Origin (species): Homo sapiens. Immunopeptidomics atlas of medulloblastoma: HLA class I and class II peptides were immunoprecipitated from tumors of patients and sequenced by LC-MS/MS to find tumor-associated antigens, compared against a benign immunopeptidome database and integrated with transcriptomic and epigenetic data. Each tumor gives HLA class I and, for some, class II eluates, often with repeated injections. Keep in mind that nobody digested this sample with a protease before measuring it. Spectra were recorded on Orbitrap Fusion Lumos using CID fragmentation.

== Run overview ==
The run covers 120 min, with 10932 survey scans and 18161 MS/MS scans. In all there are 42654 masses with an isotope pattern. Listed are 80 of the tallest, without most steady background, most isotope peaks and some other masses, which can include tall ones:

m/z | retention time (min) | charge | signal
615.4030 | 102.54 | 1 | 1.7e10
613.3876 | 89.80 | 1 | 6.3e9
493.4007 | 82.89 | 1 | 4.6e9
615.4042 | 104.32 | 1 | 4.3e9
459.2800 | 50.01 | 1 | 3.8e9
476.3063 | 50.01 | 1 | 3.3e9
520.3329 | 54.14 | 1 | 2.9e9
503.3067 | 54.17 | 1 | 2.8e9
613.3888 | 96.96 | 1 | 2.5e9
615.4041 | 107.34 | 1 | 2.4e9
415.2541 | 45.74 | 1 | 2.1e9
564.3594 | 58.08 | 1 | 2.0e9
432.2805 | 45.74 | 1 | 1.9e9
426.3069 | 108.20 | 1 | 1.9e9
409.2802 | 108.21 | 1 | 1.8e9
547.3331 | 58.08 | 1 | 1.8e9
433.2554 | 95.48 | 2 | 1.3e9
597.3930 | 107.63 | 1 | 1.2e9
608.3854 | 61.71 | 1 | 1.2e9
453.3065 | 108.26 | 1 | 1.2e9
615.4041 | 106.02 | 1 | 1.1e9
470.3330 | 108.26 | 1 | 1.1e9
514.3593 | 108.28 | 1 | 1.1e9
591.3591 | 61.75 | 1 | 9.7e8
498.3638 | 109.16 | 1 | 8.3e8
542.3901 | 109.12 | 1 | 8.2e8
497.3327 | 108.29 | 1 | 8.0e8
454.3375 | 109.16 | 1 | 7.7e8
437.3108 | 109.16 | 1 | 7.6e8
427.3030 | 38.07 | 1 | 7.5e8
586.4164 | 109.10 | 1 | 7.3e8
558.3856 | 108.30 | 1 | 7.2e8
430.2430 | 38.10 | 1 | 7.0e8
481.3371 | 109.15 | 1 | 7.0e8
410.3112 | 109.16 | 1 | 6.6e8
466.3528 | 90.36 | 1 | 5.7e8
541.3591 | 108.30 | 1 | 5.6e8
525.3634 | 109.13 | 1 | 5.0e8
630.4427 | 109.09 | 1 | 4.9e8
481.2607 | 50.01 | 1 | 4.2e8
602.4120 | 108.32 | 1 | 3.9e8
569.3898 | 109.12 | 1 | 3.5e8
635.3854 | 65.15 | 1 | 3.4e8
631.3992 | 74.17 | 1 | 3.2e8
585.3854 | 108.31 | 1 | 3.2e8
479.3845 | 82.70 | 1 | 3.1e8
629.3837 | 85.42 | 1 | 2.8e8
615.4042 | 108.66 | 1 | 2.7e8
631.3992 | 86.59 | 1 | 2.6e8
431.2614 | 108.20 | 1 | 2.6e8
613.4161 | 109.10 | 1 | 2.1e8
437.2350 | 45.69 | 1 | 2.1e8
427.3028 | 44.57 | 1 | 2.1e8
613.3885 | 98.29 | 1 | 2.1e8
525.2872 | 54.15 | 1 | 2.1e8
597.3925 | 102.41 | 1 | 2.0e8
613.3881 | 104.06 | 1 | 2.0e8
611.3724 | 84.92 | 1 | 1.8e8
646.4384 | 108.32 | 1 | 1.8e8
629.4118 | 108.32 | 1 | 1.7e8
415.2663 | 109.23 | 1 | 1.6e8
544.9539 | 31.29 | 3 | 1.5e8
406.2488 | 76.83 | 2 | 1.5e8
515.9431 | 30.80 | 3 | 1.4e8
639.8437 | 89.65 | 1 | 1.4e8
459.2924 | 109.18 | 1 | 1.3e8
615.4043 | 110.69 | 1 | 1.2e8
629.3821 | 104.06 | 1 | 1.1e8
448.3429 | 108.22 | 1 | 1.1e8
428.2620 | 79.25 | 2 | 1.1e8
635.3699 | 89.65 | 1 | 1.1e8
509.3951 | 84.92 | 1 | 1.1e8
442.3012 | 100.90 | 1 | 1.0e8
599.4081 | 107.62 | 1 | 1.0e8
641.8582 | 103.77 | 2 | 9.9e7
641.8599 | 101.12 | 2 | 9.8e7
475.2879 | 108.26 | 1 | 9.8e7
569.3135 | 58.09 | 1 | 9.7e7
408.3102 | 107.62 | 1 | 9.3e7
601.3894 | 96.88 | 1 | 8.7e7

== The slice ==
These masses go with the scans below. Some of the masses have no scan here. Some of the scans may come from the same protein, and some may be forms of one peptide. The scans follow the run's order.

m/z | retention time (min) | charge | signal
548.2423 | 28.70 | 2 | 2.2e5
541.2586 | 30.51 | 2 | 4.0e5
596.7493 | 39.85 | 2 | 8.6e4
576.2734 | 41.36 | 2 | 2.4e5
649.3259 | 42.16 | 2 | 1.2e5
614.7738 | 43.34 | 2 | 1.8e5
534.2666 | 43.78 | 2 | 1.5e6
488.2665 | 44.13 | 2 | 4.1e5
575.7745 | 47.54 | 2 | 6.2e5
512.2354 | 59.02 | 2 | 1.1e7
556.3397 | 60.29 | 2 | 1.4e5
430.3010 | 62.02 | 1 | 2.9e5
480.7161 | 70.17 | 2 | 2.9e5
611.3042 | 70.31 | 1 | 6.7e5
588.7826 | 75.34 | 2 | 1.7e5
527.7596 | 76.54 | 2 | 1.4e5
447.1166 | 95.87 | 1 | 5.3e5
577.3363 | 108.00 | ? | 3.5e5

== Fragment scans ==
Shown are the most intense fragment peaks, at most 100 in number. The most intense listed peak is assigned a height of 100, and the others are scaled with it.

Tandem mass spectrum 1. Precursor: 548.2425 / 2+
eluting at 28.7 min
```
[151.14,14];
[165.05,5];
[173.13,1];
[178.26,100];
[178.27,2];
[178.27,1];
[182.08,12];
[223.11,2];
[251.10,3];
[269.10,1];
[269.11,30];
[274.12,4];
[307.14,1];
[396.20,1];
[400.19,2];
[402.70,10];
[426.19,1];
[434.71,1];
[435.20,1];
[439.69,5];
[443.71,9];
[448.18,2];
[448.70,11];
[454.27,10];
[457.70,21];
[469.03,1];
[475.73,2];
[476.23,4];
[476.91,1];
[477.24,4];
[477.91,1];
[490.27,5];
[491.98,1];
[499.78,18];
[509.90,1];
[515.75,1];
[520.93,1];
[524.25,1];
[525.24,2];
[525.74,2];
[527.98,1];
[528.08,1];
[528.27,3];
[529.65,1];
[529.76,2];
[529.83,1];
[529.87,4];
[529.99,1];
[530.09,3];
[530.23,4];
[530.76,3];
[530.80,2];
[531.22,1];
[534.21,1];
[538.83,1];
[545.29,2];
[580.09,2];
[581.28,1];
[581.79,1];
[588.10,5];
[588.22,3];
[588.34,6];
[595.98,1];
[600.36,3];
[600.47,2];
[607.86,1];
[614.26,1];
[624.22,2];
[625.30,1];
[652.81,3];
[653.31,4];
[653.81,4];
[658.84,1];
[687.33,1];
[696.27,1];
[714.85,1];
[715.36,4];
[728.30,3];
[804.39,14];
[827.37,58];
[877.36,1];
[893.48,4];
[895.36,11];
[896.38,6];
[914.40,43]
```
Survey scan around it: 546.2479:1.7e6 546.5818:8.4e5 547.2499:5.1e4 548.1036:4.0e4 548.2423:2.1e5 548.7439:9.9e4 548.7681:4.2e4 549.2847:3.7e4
Marked peaks:
| m/z | ion |
|---|---|
| 173.13 | a(2) |
| 182.08 | y(1) |
| 251.10 | y(2)-18 |
| 269.11 | y(2) |
| 448.18 | y(7)(2+) |
| 448.70 | b(8)-18(2+) |
| 457.70 | b(8)(2+) |
| 614.26 | b(5) |
| 728.30 | b(6) |
| 827.37 | b(7) |
| 895.36 | y(7) |
| 914.40 | b(8) |
Peptide call: SIM(ox)EHNVSY, 98%

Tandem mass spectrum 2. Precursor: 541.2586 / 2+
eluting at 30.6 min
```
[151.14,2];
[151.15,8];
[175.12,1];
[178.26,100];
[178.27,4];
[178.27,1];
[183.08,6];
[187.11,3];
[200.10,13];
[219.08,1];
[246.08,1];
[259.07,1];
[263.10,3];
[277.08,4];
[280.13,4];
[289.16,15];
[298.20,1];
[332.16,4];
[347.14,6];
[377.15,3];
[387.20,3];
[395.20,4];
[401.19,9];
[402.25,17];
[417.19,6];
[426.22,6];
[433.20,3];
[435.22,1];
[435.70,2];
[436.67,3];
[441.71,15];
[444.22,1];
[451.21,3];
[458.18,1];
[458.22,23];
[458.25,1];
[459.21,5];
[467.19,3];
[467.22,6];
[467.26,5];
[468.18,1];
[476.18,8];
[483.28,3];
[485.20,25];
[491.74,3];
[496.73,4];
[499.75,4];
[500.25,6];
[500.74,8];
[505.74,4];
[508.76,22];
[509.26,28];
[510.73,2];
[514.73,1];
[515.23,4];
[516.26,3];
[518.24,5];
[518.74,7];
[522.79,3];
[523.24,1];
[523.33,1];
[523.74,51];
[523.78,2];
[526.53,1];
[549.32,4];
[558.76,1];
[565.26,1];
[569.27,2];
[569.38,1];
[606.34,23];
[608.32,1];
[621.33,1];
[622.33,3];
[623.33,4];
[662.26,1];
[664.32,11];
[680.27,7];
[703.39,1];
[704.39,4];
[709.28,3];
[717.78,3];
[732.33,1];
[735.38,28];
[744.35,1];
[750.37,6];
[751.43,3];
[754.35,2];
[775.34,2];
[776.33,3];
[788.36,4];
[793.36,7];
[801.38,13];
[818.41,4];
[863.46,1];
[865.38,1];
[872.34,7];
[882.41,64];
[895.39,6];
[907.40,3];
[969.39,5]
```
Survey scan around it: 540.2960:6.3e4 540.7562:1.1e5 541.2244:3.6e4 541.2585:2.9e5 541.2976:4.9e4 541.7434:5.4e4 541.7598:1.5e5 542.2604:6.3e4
Marked peaks:
| m/z | ion |
|---|---|
| 175.12 | y(1) |
| 183.08 | b(2)-17 |
| 200.10 | b(2) |
| 289.16 | y(2) |
| 347.14 | b(3) |
| 402.25 | y(3) |
| 433.20 | y(7)-17(2+) |
| 441.71 | y(7)(2+) |
| 476.18 | b(4) |
| 496.73 | y(8)-18(2+) |
| 505.74 | y(8)(2+) |
| 509.26 | precursor-64(2+) |
| 549.32 | y(4) |
| 606.34 | y(5) |
| 662.26 | b(6)-18 |
| 680.27 | b(6) |
| 735.38 | y(6) |
| 775.34 | b(7)-18 |
| 776.33 | b(7)-17 |
| 793.36 | b(7) |
| 818.41 | y(7)-64 |
| 865.38 | y(7)-17 |
| 882.41 | y(7) |
| 907.40 | b(8) |
Peptide call: AQM(ox)EGFLNR, 99%

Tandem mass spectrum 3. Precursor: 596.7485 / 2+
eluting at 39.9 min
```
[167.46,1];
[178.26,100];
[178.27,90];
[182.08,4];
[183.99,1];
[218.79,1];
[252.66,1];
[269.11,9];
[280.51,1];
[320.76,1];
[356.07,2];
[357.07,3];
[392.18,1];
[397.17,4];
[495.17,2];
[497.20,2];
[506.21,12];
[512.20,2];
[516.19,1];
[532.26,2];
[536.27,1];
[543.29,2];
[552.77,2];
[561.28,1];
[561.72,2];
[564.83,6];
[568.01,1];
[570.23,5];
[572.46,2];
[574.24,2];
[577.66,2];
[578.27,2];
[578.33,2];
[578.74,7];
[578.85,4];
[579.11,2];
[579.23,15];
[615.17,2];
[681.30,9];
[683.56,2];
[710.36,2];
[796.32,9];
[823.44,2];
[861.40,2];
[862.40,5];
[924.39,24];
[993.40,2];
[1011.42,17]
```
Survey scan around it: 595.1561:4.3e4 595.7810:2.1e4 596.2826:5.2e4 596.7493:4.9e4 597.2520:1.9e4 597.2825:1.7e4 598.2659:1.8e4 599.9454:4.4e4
Marked peaks:
| m/z | ion |
|---|---|
| 182.08 | y(1) |
| 269.11 | y(2) |
| 397.17 | y(3) |
| 495.17 | y(4)-17 |
| 497.20 | b(9)-18(2+) |
| 506.21 | b(9)(2+) |
| 512.20 | y(4) |
| 681.30 | b(6) |
| 796.32 | b(7) |
| 924.39 | b(8) |
| 993.40 | b(9)-18 |
| 1011.42 | b(9) |
Peptide call: (pyro)-QPYHATDQSY, 90%

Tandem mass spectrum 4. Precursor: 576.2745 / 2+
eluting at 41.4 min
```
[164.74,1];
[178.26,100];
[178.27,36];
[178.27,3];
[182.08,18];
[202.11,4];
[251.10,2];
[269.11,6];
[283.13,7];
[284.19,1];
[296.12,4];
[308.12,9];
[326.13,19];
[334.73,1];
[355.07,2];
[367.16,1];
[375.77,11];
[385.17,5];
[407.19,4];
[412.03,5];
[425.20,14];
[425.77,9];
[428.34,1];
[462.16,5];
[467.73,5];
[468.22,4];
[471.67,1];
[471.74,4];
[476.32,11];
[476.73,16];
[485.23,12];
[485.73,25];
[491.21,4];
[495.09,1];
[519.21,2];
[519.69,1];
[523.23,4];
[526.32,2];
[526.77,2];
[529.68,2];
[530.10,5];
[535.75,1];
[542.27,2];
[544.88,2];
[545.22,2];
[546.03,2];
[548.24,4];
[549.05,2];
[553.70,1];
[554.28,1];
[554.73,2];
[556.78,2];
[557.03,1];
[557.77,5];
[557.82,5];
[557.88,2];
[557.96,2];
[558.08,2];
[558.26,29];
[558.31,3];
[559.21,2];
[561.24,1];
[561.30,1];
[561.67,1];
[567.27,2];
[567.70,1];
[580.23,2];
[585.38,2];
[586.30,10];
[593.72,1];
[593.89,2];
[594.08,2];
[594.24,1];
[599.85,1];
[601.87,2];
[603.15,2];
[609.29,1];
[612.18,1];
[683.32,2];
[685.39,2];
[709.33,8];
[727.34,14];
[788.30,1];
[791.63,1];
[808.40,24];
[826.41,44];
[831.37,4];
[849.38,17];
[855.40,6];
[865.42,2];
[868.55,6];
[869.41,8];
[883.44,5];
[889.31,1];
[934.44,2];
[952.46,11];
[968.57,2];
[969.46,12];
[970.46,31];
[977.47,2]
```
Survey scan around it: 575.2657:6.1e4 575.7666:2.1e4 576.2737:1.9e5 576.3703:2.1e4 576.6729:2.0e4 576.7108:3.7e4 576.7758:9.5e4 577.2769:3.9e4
Marked peaks:
| m/z | ion |
|---|---|
| 182.08 | y(1) |
| 251.10 | y(2)-18 |
| 269.11 | y(2) |
| 308.12 | y(3)-18 |
| 326.13 | y(3) |
| 407.19 | y(4)-18 |
| 425.20 | y(4) |
| 476.73 | b(9)-18(2+) |
| 485.73 | b(9)(2+) |
| 709.33 | b(6)-18 |
| 727.34 | b(6) |
| 808.40 | b(7)-18 |
| 826.41 | b(7) |
| 865.42 | b(8)-18 |
| 883.44 | b(8) |
| 952.46 | b(9)-18 |
| 970.46 | b(9) |
Peptide call: ELM(ox)HSIVGSY, 85% / another sequence or form, 15%

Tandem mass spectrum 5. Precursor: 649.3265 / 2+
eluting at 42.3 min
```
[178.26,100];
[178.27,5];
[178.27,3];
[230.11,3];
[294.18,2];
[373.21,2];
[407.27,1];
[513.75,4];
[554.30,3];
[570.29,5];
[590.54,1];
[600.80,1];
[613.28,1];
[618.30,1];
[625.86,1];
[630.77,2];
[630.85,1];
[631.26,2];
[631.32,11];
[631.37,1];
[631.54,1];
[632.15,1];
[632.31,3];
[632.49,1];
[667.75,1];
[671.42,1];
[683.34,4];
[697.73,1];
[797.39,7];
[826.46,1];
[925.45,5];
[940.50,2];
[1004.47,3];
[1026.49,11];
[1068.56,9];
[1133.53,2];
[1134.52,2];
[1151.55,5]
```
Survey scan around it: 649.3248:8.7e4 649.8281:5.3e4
Marked peaks:
| m/z | ion |
|---|---|
| 294.18 | y(2) |
| 373.21 | b(4) |
| 407.27 | y(3) |
| 513.75 | y(8)(2+) |
| 554.30 | y(4) |
| 570.29 | y(9)(2+) |
| 683.34 | y(5) |
| 797.39 | y(6) |
| 925.45 | y(7) |
| 1004.47 | b(9) |
| 1026.49 | y(8) |
| 1133.53 | b(10)-18 |
| 1134.52 | b(10)-17 |
| 1151.55 | b(10) |
Peptide call: GTLTQNEM(ox)IFK, 99%

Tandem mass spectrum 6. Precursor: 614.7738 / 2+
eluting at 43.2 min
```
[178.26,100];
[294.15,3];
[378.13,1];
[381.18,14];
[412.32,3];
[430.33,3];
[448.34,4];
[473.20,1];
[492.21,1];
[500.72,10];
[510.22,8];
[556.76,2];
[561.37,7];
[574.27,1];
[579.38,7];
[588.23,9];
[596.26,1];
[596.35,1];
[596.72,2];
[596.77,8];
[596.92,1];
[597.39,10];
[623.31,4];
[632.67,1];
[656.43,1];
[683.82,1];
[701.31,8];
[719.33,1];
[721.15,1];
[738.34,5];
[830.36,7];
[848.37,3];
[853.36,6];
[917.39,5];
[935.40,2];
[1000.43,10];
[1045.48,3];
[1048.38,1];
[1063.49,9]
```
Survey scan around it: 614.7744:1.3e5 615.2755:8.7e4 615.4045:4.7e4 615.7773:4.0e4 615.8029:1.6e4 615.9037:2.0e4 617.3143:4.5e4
Marked peaks:
| m/z | ion |
|---|---|
| 294.15 | y(2) |
| 378.13 | int. FDD |
| 381.18 | y(3) |
| 473.20 | b(4)-18 |
| 492.21 | y(4)-18 |
| 500.72 | y(8)(2+) |
| 510.22 | y(4) |
| 588.23 | b(5)-18 |
| 623.31 | y(5) |
| 701.31 | b(6)-18 |
| 719.33 | b(6) |
| 738.34 | y(6) |
| 830.36 | b(7)-18 |
| 848.37 | b(7) |
| 853.36 | y(7) |
| 917.39 | b(8)-18 |
| 935.40 | b(8) |
| 1000.43 | y(8) |
| 1045.48 | b(9)-18 |
| 1063.49 | b(9) |
Peptide call: EVFDDLESKM(ox), 99%

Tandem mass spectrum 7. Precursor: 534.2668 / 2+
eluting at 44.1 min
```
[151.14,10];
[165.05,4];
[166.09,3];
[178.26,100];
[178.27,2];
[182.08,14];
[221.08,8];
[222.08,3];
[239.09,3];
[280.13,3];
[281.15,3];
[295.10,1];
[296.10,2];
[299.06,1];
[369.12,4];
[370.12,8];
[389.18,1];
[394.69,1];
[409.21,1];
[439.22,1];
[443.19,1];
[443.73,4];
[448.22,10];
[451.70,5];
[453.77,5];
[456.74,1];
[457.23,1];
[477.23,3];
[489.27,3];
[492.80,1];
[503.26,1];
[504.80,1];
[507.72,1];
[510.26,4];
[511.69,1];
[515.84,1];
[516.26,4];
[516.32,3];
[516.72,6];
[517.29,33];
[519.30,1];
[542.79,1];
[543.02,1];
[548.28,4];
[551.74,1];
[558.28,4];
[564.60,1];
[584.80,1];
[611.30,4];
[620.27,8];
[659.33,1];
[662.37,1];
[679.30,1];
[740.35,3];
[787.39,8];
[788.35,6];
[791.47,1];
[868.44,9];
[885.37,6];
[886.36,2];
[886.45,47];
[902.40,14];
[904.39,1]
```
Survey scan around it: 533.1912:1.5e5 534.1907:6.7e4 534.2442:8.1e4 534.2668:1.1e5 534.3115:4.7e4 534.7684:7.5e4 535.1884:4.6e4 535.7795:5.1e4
Marked peaks:
| m/z | ion |
|---|---|
| 182.08 | y(1) |
| 281.15 | y(2) |
| 409.21 | y(3) |
| 439.22 | b(4)-18 |
| 457.23 | b(4) |
| 510.26 | y(4) |
| 558.28 | b(5) |
| 611.30 | y(5) |
| 659.33 | b(6) |
| 740.35 | y(6) |
| 787.39 | b(7) |
| 868.44 | b(8)-18 |
| 886.45 | b(8) |
Peptide call: EVVETTQVY, 99%

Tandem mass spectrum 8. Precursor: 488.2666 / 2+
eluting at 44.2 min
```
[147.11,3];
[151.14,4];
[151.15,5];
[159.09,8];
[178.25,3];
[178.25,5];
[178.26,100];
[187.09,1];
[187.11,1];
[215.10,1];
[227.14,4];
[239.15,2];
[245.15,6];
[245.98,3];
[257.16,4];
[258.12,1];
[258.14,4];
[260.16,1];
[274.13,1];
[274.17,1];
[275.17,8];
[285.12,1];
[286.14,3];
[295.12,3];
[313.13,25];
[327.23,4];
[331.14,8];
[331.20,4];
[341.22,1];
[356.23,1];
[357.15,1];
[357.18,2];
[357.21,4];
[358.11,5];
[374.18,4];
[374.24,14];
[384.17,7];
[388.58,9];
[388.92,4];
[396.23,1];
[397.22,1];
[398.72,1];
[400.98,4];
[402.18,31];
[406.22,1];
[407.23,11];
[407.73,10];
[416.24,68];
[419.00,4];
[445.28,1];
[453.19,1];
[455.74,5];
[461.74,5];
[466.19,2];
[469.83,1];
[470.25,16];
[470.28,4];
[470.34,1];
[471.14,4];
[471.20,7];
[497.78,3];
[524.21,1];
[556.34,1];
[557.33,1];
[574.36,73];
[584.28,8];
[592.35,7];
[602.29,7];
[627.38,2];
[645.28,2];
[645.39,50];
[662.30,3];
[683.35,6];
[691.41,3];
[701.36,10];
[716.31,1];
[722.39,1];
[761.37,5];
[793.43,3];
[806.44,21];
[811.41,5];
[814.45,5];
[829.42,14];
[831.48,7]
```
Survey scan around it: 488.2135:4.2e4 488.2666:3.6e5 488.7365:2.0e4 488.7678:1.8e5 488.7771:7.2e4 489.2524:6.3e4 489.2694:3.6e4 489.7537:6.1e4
Marked peaks:
| m/z | ion |
|---|---|
| 147.11 | y(1) |
| 159.09 | W immonium |
| 257.16 | y(2)-18 |
| 258.12 | int. WA |
| 258.14 | y(2)-17 |
| 275.17 | y(2) |
| 313.13 | b(3)-18 |
| 331.14 | b(3) |
| 341.22 | int. LVQ |
| 356.23 | y(3)-18 |
| 357.21 | y(3)-17 |
| 374.18 | a(4) |
| 374.24 | y(3) |
| 384.17 | b(4)-18 |
| 402.18 | b(4) |
| 407.23 | y(7)-18(2+) |
| 407.73 | y(7)-17(2+) |
| 416.24 | y(7)(2+) |
| 471.20 | b(5)-18 |
| 556.34 | y(5)-18 |
| 557.33 | y(5)-17 |
| 574.36 | y(5) |
| 584.28 | b(6)-18 |
| 602.29 | b(6) |
| 627.38 | y(6)-18 |
| 645.39 | y(6) |
| 683.35 | b(7)-18 |
| 701.36 | b(7) |
| 811.41 | b(8)-18 |
| 814.45 | y(7)-17 |
| 829.42 | b(8) |
| 831.48 | y(7) |
Peptide call: GSWASLVQK, 99%
Another precursor seems to contribute: AVDVFQVAK, 2+, precursor 488.78. Ions: b(3) 286.14, y(4) 445.28, y(5) 592.35, y(6) 691.41, y(7) 806.44

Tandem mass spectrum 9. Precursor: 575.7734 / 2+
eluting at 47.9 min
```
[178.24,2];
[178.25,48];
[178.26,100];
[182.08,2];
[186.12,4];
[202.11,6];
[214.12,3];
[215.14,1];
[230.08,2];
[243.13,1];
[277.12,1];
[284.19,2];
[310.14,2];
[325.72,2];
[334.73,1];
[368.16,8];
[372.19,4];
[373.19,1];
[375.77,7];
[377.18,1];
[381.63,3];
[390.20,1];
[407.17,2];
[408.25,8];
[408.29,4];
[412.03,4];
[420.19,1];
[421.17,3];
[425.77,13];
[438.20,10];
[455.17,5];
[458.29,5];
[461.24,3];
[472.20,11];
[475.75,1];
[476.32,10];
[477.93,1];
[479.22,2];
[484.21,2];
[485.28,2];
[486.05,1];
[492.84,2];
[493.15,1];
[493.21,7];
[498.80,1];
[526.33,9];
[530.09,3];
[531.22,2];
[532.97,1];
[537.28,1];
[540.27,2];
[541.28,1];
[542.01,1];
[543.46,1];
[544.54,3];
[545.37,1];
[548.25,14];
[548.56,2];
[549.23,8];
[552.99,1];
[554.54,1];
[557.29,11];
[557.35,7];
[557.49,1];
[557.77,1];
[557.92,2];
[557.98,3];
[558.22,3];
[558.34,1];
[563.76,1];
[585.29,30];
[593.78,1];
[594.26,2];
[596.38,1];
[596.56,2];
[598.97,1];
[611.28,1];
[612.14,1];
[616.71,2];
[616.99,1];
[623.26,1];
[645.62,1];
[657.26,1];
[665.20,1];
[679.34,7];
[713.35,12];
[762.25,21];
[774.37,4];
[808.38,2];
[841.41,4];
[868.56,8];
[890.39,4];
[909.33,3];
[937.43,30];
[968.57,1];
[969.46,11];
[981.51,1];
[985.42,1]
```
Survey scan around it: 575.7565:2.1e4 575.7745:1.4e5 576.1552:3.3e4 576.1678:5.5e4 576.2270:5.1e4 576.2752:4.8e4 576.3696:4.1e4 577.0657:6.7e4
Marked peaks:
| m/z | ion |
|---|---|
| 182.08 | y(1) |
| 230.08 | b(2) |
| 310.14 | y(2) |
| 420.19 | y(3)-18 |
| 421.17 | y(3)-17 |
| 438.20 | y(3) |
| 472.20 | b(4) |
| 548.25 | y(4)-18 |
| 549.23 | y(4)-17 |
| 585.29 | b(5) |
| 679.34 | y(5) |
| 713.35 | b(6) |
| 808.38 | y(6) |
| 841.41 | b(7) |
| 969.46 | b(8) |
Peptide call: DNIEIQQQY, 99%

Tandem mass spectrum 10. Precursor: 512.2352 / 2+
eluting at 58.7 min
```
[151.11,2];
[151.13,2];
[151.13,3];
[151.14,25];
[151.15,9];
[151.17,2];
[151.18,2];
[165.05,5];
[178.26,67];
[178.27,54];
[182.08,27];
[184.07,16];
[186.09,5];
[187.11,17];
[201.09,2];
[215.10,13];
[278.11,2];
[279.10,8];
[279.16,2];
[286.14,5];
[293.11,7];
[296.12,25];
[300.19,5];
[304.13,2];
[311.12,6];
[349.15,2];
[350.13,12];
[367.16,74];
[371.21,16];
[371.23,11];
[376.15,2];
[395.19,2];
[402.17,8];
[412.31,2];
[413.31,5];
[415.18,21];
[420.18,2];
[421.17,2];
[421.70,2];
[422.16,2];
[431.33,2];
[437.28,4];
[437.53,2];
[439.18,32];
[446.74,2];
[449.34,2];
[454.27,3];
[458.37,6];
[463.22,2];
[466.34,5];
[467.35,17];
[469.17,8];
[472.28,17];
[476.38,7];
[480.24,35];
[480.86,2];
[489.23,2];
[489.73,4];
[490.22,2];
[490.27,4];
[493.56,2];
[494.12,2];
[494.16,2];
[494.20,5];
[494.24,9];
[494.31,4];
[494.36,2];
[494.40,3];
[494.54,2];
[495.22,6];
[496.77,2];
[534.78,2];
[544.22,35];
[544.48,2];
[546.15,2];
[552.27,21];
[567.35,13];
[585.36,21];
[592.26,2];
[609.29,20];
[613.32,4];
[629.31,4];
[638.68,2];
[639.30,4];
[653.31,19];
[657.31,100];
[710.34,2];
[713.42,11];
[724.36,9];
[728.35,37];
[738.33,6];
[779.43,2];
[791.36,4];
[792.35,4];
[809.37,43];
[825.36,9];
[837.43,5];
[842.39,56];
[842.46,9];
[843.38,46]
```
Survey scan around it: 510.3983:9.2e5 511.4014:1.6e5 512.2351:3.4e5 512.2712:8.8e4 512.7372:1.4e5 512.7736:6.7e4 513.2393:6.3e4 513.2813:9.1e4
Marked peaks:
| m/z | ion |
|---|---|
| 182.08 | y(1) |
| 186.09 | int. AN |
| 187.11 | a(2) |
| 201.09 | int. AE |
| 215.10 | b(2) |
| 278.11 | y(2)-18 |
| 279.10 | y(2)-17 |
| 286.14 | b(3) |
| 296.12 | y(2) |
| 349.15 | y(3)-18 |
| 350.13 | y(3)-17 |
| 367.16 | y(3) |
| 415.18 | b(4) |
| 463.22 | y(4)-17 |
| 480.24 | y(4) |
| 544.22 | b(5) |
| 592.26 | y(5)-17 |
| 609.29 | y(5) |
| 629.31 | a(6) |
| 639.30 | b(6)-18 |
| 657.31 | b(6) |
| 710.34 | b(7)-18 |
| 728.35 | b(7) |
| 738.33 | y(6) |
| 791.36 | y(7)-18 |
| 792.35 | y(7)-17 |
| 809.37 | y(7) |
| 825.36 | b(8)-17 |
| 842.39 | b(8) |
Peptide call: DVAEEIANY, 99%

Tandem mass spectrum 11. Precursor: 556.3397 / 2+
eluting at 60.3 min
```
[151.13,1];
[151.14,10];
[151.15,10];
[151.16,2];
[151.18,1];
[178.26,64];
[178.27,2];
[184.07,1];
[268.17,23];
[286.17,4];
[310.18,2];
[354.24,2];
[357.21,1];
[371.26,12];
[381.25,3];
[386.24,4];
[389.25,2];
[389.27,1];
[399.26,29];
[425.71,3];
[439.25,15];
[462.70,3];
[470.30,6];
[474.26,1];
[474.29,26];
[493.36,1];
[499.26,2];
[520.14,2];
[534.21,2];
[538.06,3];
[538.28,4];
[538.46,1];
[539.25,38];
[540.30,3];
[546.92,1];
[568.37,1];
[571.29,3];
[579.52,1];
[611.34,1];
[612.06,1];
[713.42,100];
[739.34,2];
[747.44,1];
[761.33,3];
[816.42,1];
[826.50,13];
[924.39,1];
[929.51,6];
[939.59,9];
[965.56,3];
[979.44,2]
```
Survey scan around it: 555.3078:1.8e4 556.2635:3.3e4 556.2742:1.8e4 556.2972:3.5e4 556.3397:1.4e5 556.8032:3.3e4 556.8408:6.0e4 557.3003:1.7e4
Marked peaks:
| m/z | ion |
|---|---|
| 268.17 | b(3)-18 |
| 286.17 | b(3) |
| 357.21 | y(6)(2+) |
| 371.26 | a(4) |
| 381.25 | b(4)-18 |
| 399.26 | b(4) |
| 439.25 | int. LLPD |
| 470.30 | y(8)(2+) |
| 611.34 | b(6) |
| 713.42 | y(6) |
| 826.50 | y(7) |
| 939.59 | y(8) |
| 965.56 | b(9) |
Peptide call: ATLLPDLIQK, 98%

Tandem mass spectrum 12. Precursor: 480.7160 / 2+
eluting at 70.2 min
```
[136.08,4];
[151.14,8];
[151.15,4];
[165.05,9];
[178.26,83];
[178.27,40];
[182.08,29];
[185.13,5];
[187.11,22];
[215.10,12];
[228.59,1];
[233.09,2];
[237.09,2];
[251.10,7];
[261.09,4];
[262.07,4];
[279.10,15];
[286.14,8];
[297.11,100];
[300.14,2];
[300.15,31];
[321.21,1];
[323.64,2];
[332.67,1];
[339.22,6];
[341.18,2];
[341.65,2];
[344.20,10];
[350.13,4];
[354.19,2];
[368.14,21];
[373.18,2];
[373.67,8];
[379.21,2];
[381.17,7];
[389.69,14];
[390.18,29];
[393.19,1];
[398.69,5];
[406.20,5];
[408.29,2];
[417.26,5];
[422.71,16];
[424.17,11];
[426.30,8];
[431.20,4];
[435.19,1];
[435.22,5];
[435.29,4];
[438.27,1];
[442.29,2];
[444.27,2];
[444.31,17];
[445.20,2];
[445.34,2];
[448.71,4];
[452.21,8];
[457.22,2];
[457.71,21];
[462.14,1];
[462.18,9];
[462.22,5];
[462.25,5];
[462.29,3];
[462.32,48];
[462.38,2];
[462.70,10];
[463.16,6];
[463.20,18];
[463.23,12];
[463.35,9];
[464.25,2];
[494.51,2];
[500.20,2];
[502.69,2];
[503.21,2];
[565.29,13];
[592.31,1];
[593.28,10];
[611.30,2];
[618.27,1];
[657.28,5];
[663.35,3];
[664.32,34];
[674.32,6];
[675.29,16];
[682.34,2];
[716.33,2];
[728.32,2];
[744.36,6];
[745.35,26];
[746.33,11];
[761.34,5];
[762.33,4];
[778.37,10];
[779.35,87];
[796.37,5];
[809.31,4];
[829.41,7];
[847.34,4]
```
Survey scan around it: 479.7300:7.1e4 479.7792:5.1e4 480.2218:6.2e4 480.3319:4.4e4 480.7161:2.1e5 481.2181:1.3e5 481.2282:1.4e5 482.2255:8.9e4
Marked peaks: no ion series assigned
Peptide call: no reliable match

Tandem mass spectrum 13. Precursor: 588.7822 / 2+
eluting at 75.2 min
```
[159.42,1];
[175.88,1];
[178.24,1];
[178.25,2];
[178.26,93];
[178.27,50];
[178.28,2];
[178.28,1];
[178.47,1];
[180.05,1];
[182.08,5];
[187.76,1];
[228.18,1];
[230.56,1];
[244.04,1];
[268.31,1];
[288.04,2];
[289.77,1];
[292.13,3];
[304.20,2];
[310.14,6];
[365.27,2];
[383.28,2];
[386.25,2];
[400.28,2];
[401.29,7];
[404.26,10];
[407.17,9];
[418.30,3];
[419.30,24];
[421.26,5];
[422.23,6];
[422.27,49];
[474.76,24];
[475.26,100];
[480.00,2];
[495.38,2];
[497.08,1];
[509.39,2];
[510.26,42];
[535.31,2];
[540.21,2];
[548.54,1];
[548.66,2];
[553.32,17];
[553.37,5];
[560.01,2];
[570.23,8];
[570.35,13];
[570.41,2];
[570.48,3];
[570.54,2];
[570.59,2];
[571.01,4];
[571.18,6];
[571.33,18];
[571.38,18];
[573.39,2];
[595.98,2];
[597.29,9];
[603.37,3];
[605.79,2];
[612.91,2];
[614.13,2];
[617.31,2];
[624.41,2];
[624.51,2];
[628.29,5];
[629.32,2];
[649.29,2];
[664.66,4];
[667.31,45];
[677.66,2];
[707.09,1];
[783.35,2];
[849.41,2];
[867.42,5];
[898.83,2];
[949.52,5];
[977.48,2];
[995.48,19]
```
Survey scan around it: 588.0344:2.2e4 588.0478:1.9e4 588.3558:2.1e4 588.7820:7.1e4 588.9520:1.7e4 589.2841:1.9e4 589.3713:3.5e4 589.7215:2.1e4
Marked peaks:
| m/z | ion |
|---|---|
| 182.08 | y(1) |
| 292.13 | y(2)-18 |
| 310.14 | y(2) |
| 510.26 | y(4) |
| 597.29 | y(5) |
| 649.29 | b(6)-18 |
| 667.31 | b(6) |
| 783.35 | y(7) |
| 849.41 | b(8)-18 |
| 867.42 | b(8) |
| 995.48 | b(9) |
Peptide call: FVFDASSIQY, 99%

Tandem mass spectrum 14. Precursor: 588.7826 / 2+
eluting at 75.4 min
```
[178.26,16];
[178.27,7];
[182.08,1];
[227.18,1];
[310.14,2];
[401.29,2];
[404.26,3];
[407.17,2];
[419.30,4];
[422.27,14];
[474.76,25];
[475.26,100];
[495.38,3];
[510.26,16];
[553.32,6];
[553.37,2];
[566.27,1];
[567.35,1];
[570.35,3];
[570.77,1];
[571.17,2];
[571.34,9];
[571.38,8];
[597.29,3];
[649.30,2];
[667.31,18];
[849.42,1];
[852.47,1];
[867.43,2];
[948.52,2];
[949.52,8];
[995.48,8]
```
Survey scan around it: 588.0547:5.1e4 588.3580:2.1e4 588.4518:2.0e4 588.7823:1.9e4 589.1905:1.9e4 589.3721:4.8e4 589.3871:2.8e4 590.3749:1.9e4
Same precursor as scan 13 and at about the same time. The peaks in common include that scan's b(6), b(8), b(9), y(1), y(2), y(4) and y(5).
Marked peaks:
| m/z | ion |
|---|---|
| 182.08 | y(1) |
| 310.14 | y(2) |
| 510.26 | y(4) |
| 597.29 | y(5) |
| 649.30 | b(6)-18 |
| 667.31 | b(6) |
| 849.42 | b(8)-18 |
| 867.43 | b(8) |
| 995.48 | b(9) |
Peptide call: FVFDASSIQY, 90%

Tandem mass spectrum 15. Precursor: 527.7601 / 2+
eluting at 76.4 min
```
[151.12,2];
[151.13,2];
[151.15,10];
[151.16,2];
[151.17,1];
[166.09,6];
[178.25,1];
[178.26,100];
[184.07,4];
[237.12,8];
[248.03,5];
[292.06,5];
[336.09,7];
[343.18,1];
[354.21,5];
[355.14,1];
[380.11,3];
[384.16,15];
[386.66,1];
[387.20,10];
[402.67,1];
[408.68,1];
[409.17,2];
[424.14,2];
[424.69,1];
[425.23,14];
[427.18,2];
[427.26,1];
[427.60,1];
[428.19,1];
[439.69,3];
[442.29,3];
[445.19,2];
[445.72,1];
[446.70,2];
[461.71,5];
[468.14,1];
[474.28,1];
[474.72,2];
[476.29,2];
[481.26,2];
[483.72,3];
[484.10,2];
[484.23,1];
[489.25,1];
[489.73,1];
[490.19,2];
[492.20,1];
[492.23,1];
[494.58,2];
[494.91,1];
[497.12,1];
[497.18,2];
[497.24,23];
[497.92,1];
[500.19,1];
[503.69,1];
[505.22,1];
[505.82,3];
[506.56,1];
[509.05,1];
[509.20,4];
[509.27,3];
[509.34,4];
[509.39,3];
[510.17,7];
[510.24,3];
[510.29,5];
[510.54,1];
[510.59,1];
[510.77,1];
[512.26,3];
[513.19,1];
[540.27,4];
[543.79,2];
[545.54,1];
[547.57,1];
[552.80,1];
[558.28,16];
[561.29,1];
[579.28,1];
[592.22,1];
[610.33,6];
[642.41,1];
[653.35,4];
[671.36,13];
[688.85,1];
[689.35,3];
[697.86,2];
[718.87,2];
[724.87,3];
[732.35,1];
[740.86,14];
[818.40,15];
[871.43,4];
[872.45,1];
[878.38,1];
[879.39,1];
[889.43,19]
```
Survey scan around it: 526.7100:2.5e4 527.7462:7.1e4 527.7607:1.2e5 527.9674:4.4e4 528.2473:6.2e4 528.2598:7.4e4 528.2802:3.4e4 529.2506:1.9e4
Marked peaks:
| m/z | ion |
|---|---|
| 166.09 | y(1) |
| 237.12 | y(2) |
| 384.16 | y(3) |
| 427.18 | b(4)-18 |
| 445.19 | b(4) |
| 497.24 | y(4) |
| 540.27 | b(5)-18 |
| 558.28 | b(5) |
| 610.33 | y(5) |
| 653.35 | b(6)-18 |
| 671.36 | b(6) |
| 818.40 | b(7) |
| 871.43 | b(8)-18 |
| 889.43 | b(8) |
Peptide call: EVSEILM(ox)AF, 99%

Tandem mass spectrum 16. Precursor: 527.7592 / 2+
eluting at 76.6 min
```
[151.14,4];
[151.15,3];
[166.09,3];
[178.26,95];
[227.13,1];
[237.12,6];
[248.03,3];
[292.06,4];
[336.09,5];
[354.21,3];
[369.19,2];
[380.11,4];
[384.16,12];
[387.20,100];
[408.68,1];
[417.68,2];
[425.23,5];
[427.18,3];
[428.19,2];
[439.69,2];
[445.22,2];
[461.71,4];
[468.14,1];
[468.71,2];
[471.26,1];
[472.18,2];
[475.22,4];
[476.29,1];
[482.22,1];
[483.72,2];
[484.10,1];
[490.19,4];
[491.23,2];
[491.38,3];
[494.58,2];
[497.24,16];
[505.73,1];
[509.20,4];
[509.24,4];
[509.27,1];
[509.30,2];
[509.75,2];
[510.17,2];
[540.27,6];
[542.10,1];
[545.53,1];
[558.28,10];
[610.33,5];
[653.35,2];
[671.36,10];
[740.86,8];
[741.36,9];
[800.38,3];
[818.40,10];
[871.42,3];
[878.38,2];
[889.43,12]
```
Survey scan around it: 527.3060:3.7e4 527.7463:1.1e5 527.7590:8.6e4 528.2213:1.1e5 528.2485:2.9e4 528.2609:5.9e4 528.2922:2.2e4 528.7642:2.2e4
Same precursor as scan 15 and at about the same time. The peaks in common include that scan's b(6), b(7), b(8), y(1), y(2), y(3), y(4) and y(5).
Marked peaks:
| m/z | ion |
|---|---|
| 166.09 | y(1) |
| 237.12 | y(2) |
| 384.16 | y(3) |
| 427.18 | b(4)-18 |
| 497.24 | y(4) |
| 540.27 | b(5)-18 |
| 558.28 | b(5) |
| 610.33 | y(5) |
| 653.35 | b(6)-18 |
| 671.36 | b(6) |
| 800.38 | b(7)-18 |
| 818.40 | b(7) |
| 871.42 | b(8)-18 |
| 889.43 | b(8) |
Peptide call: EVSEILM(ox)AF, 99%

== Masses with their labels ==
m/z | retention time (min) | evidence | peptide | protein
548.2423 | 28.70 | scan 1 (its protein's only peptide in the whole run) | SIM(ox)EHNVSY | PRKCA (rests on one peptide)
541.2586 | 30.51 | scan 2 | AQM(ox)EGFLNR | SPTBN1
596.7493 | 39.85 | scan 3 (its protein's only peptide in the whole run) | (pyro)-QPYHATDQSY | SHROOM4 (rests on one peptide)
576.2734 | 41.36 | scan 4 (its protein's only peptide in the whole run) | ELM(ox)HSIVGSY | CEP57L1 (rests on one peptide)
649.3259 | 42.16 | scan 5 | GTLTQNEM(ox)IFK | ATP9A (or a close relative)
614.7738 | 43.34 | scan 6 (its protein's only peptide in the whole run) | EVFDDLESKM(ox) | FAM118B (rests on one peptide)
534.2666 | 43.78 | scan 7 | EVVETTQVY | PLEC
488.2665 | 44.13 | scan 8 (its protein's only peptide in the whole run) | GSWASLVQK | BRD4 (rests on one peptide)
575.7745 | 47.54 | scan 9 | DNIEIQQQY | SPTBN1
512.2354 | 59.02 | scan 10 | DVAEEIANY | SPTBN1
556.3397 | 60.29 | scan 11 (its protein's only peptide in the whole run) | ATLLPDLIQK | NPEPPS (rests on one peptide)
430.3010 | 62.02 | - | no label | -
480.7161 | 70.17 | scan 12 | no label | -
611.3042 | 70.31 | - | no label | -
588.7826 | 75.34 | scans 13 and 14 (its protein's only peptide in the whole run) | FVFDASSIQY | IFI44 (rests on one peptide)
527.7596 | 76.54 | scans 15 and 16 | EVSEILM(ox)AF | DENND5A
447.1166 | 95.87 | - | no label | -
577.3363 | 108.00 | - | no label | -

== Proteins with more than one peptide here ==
- Scans 2, 9 and 10: 3 peptides of Spectrin beta chain, non-erythrocytic 1 (SPTBN1, Q01082). These scans cover residues 10-18, 788-796 and 2198-2206 of its 2364 residues.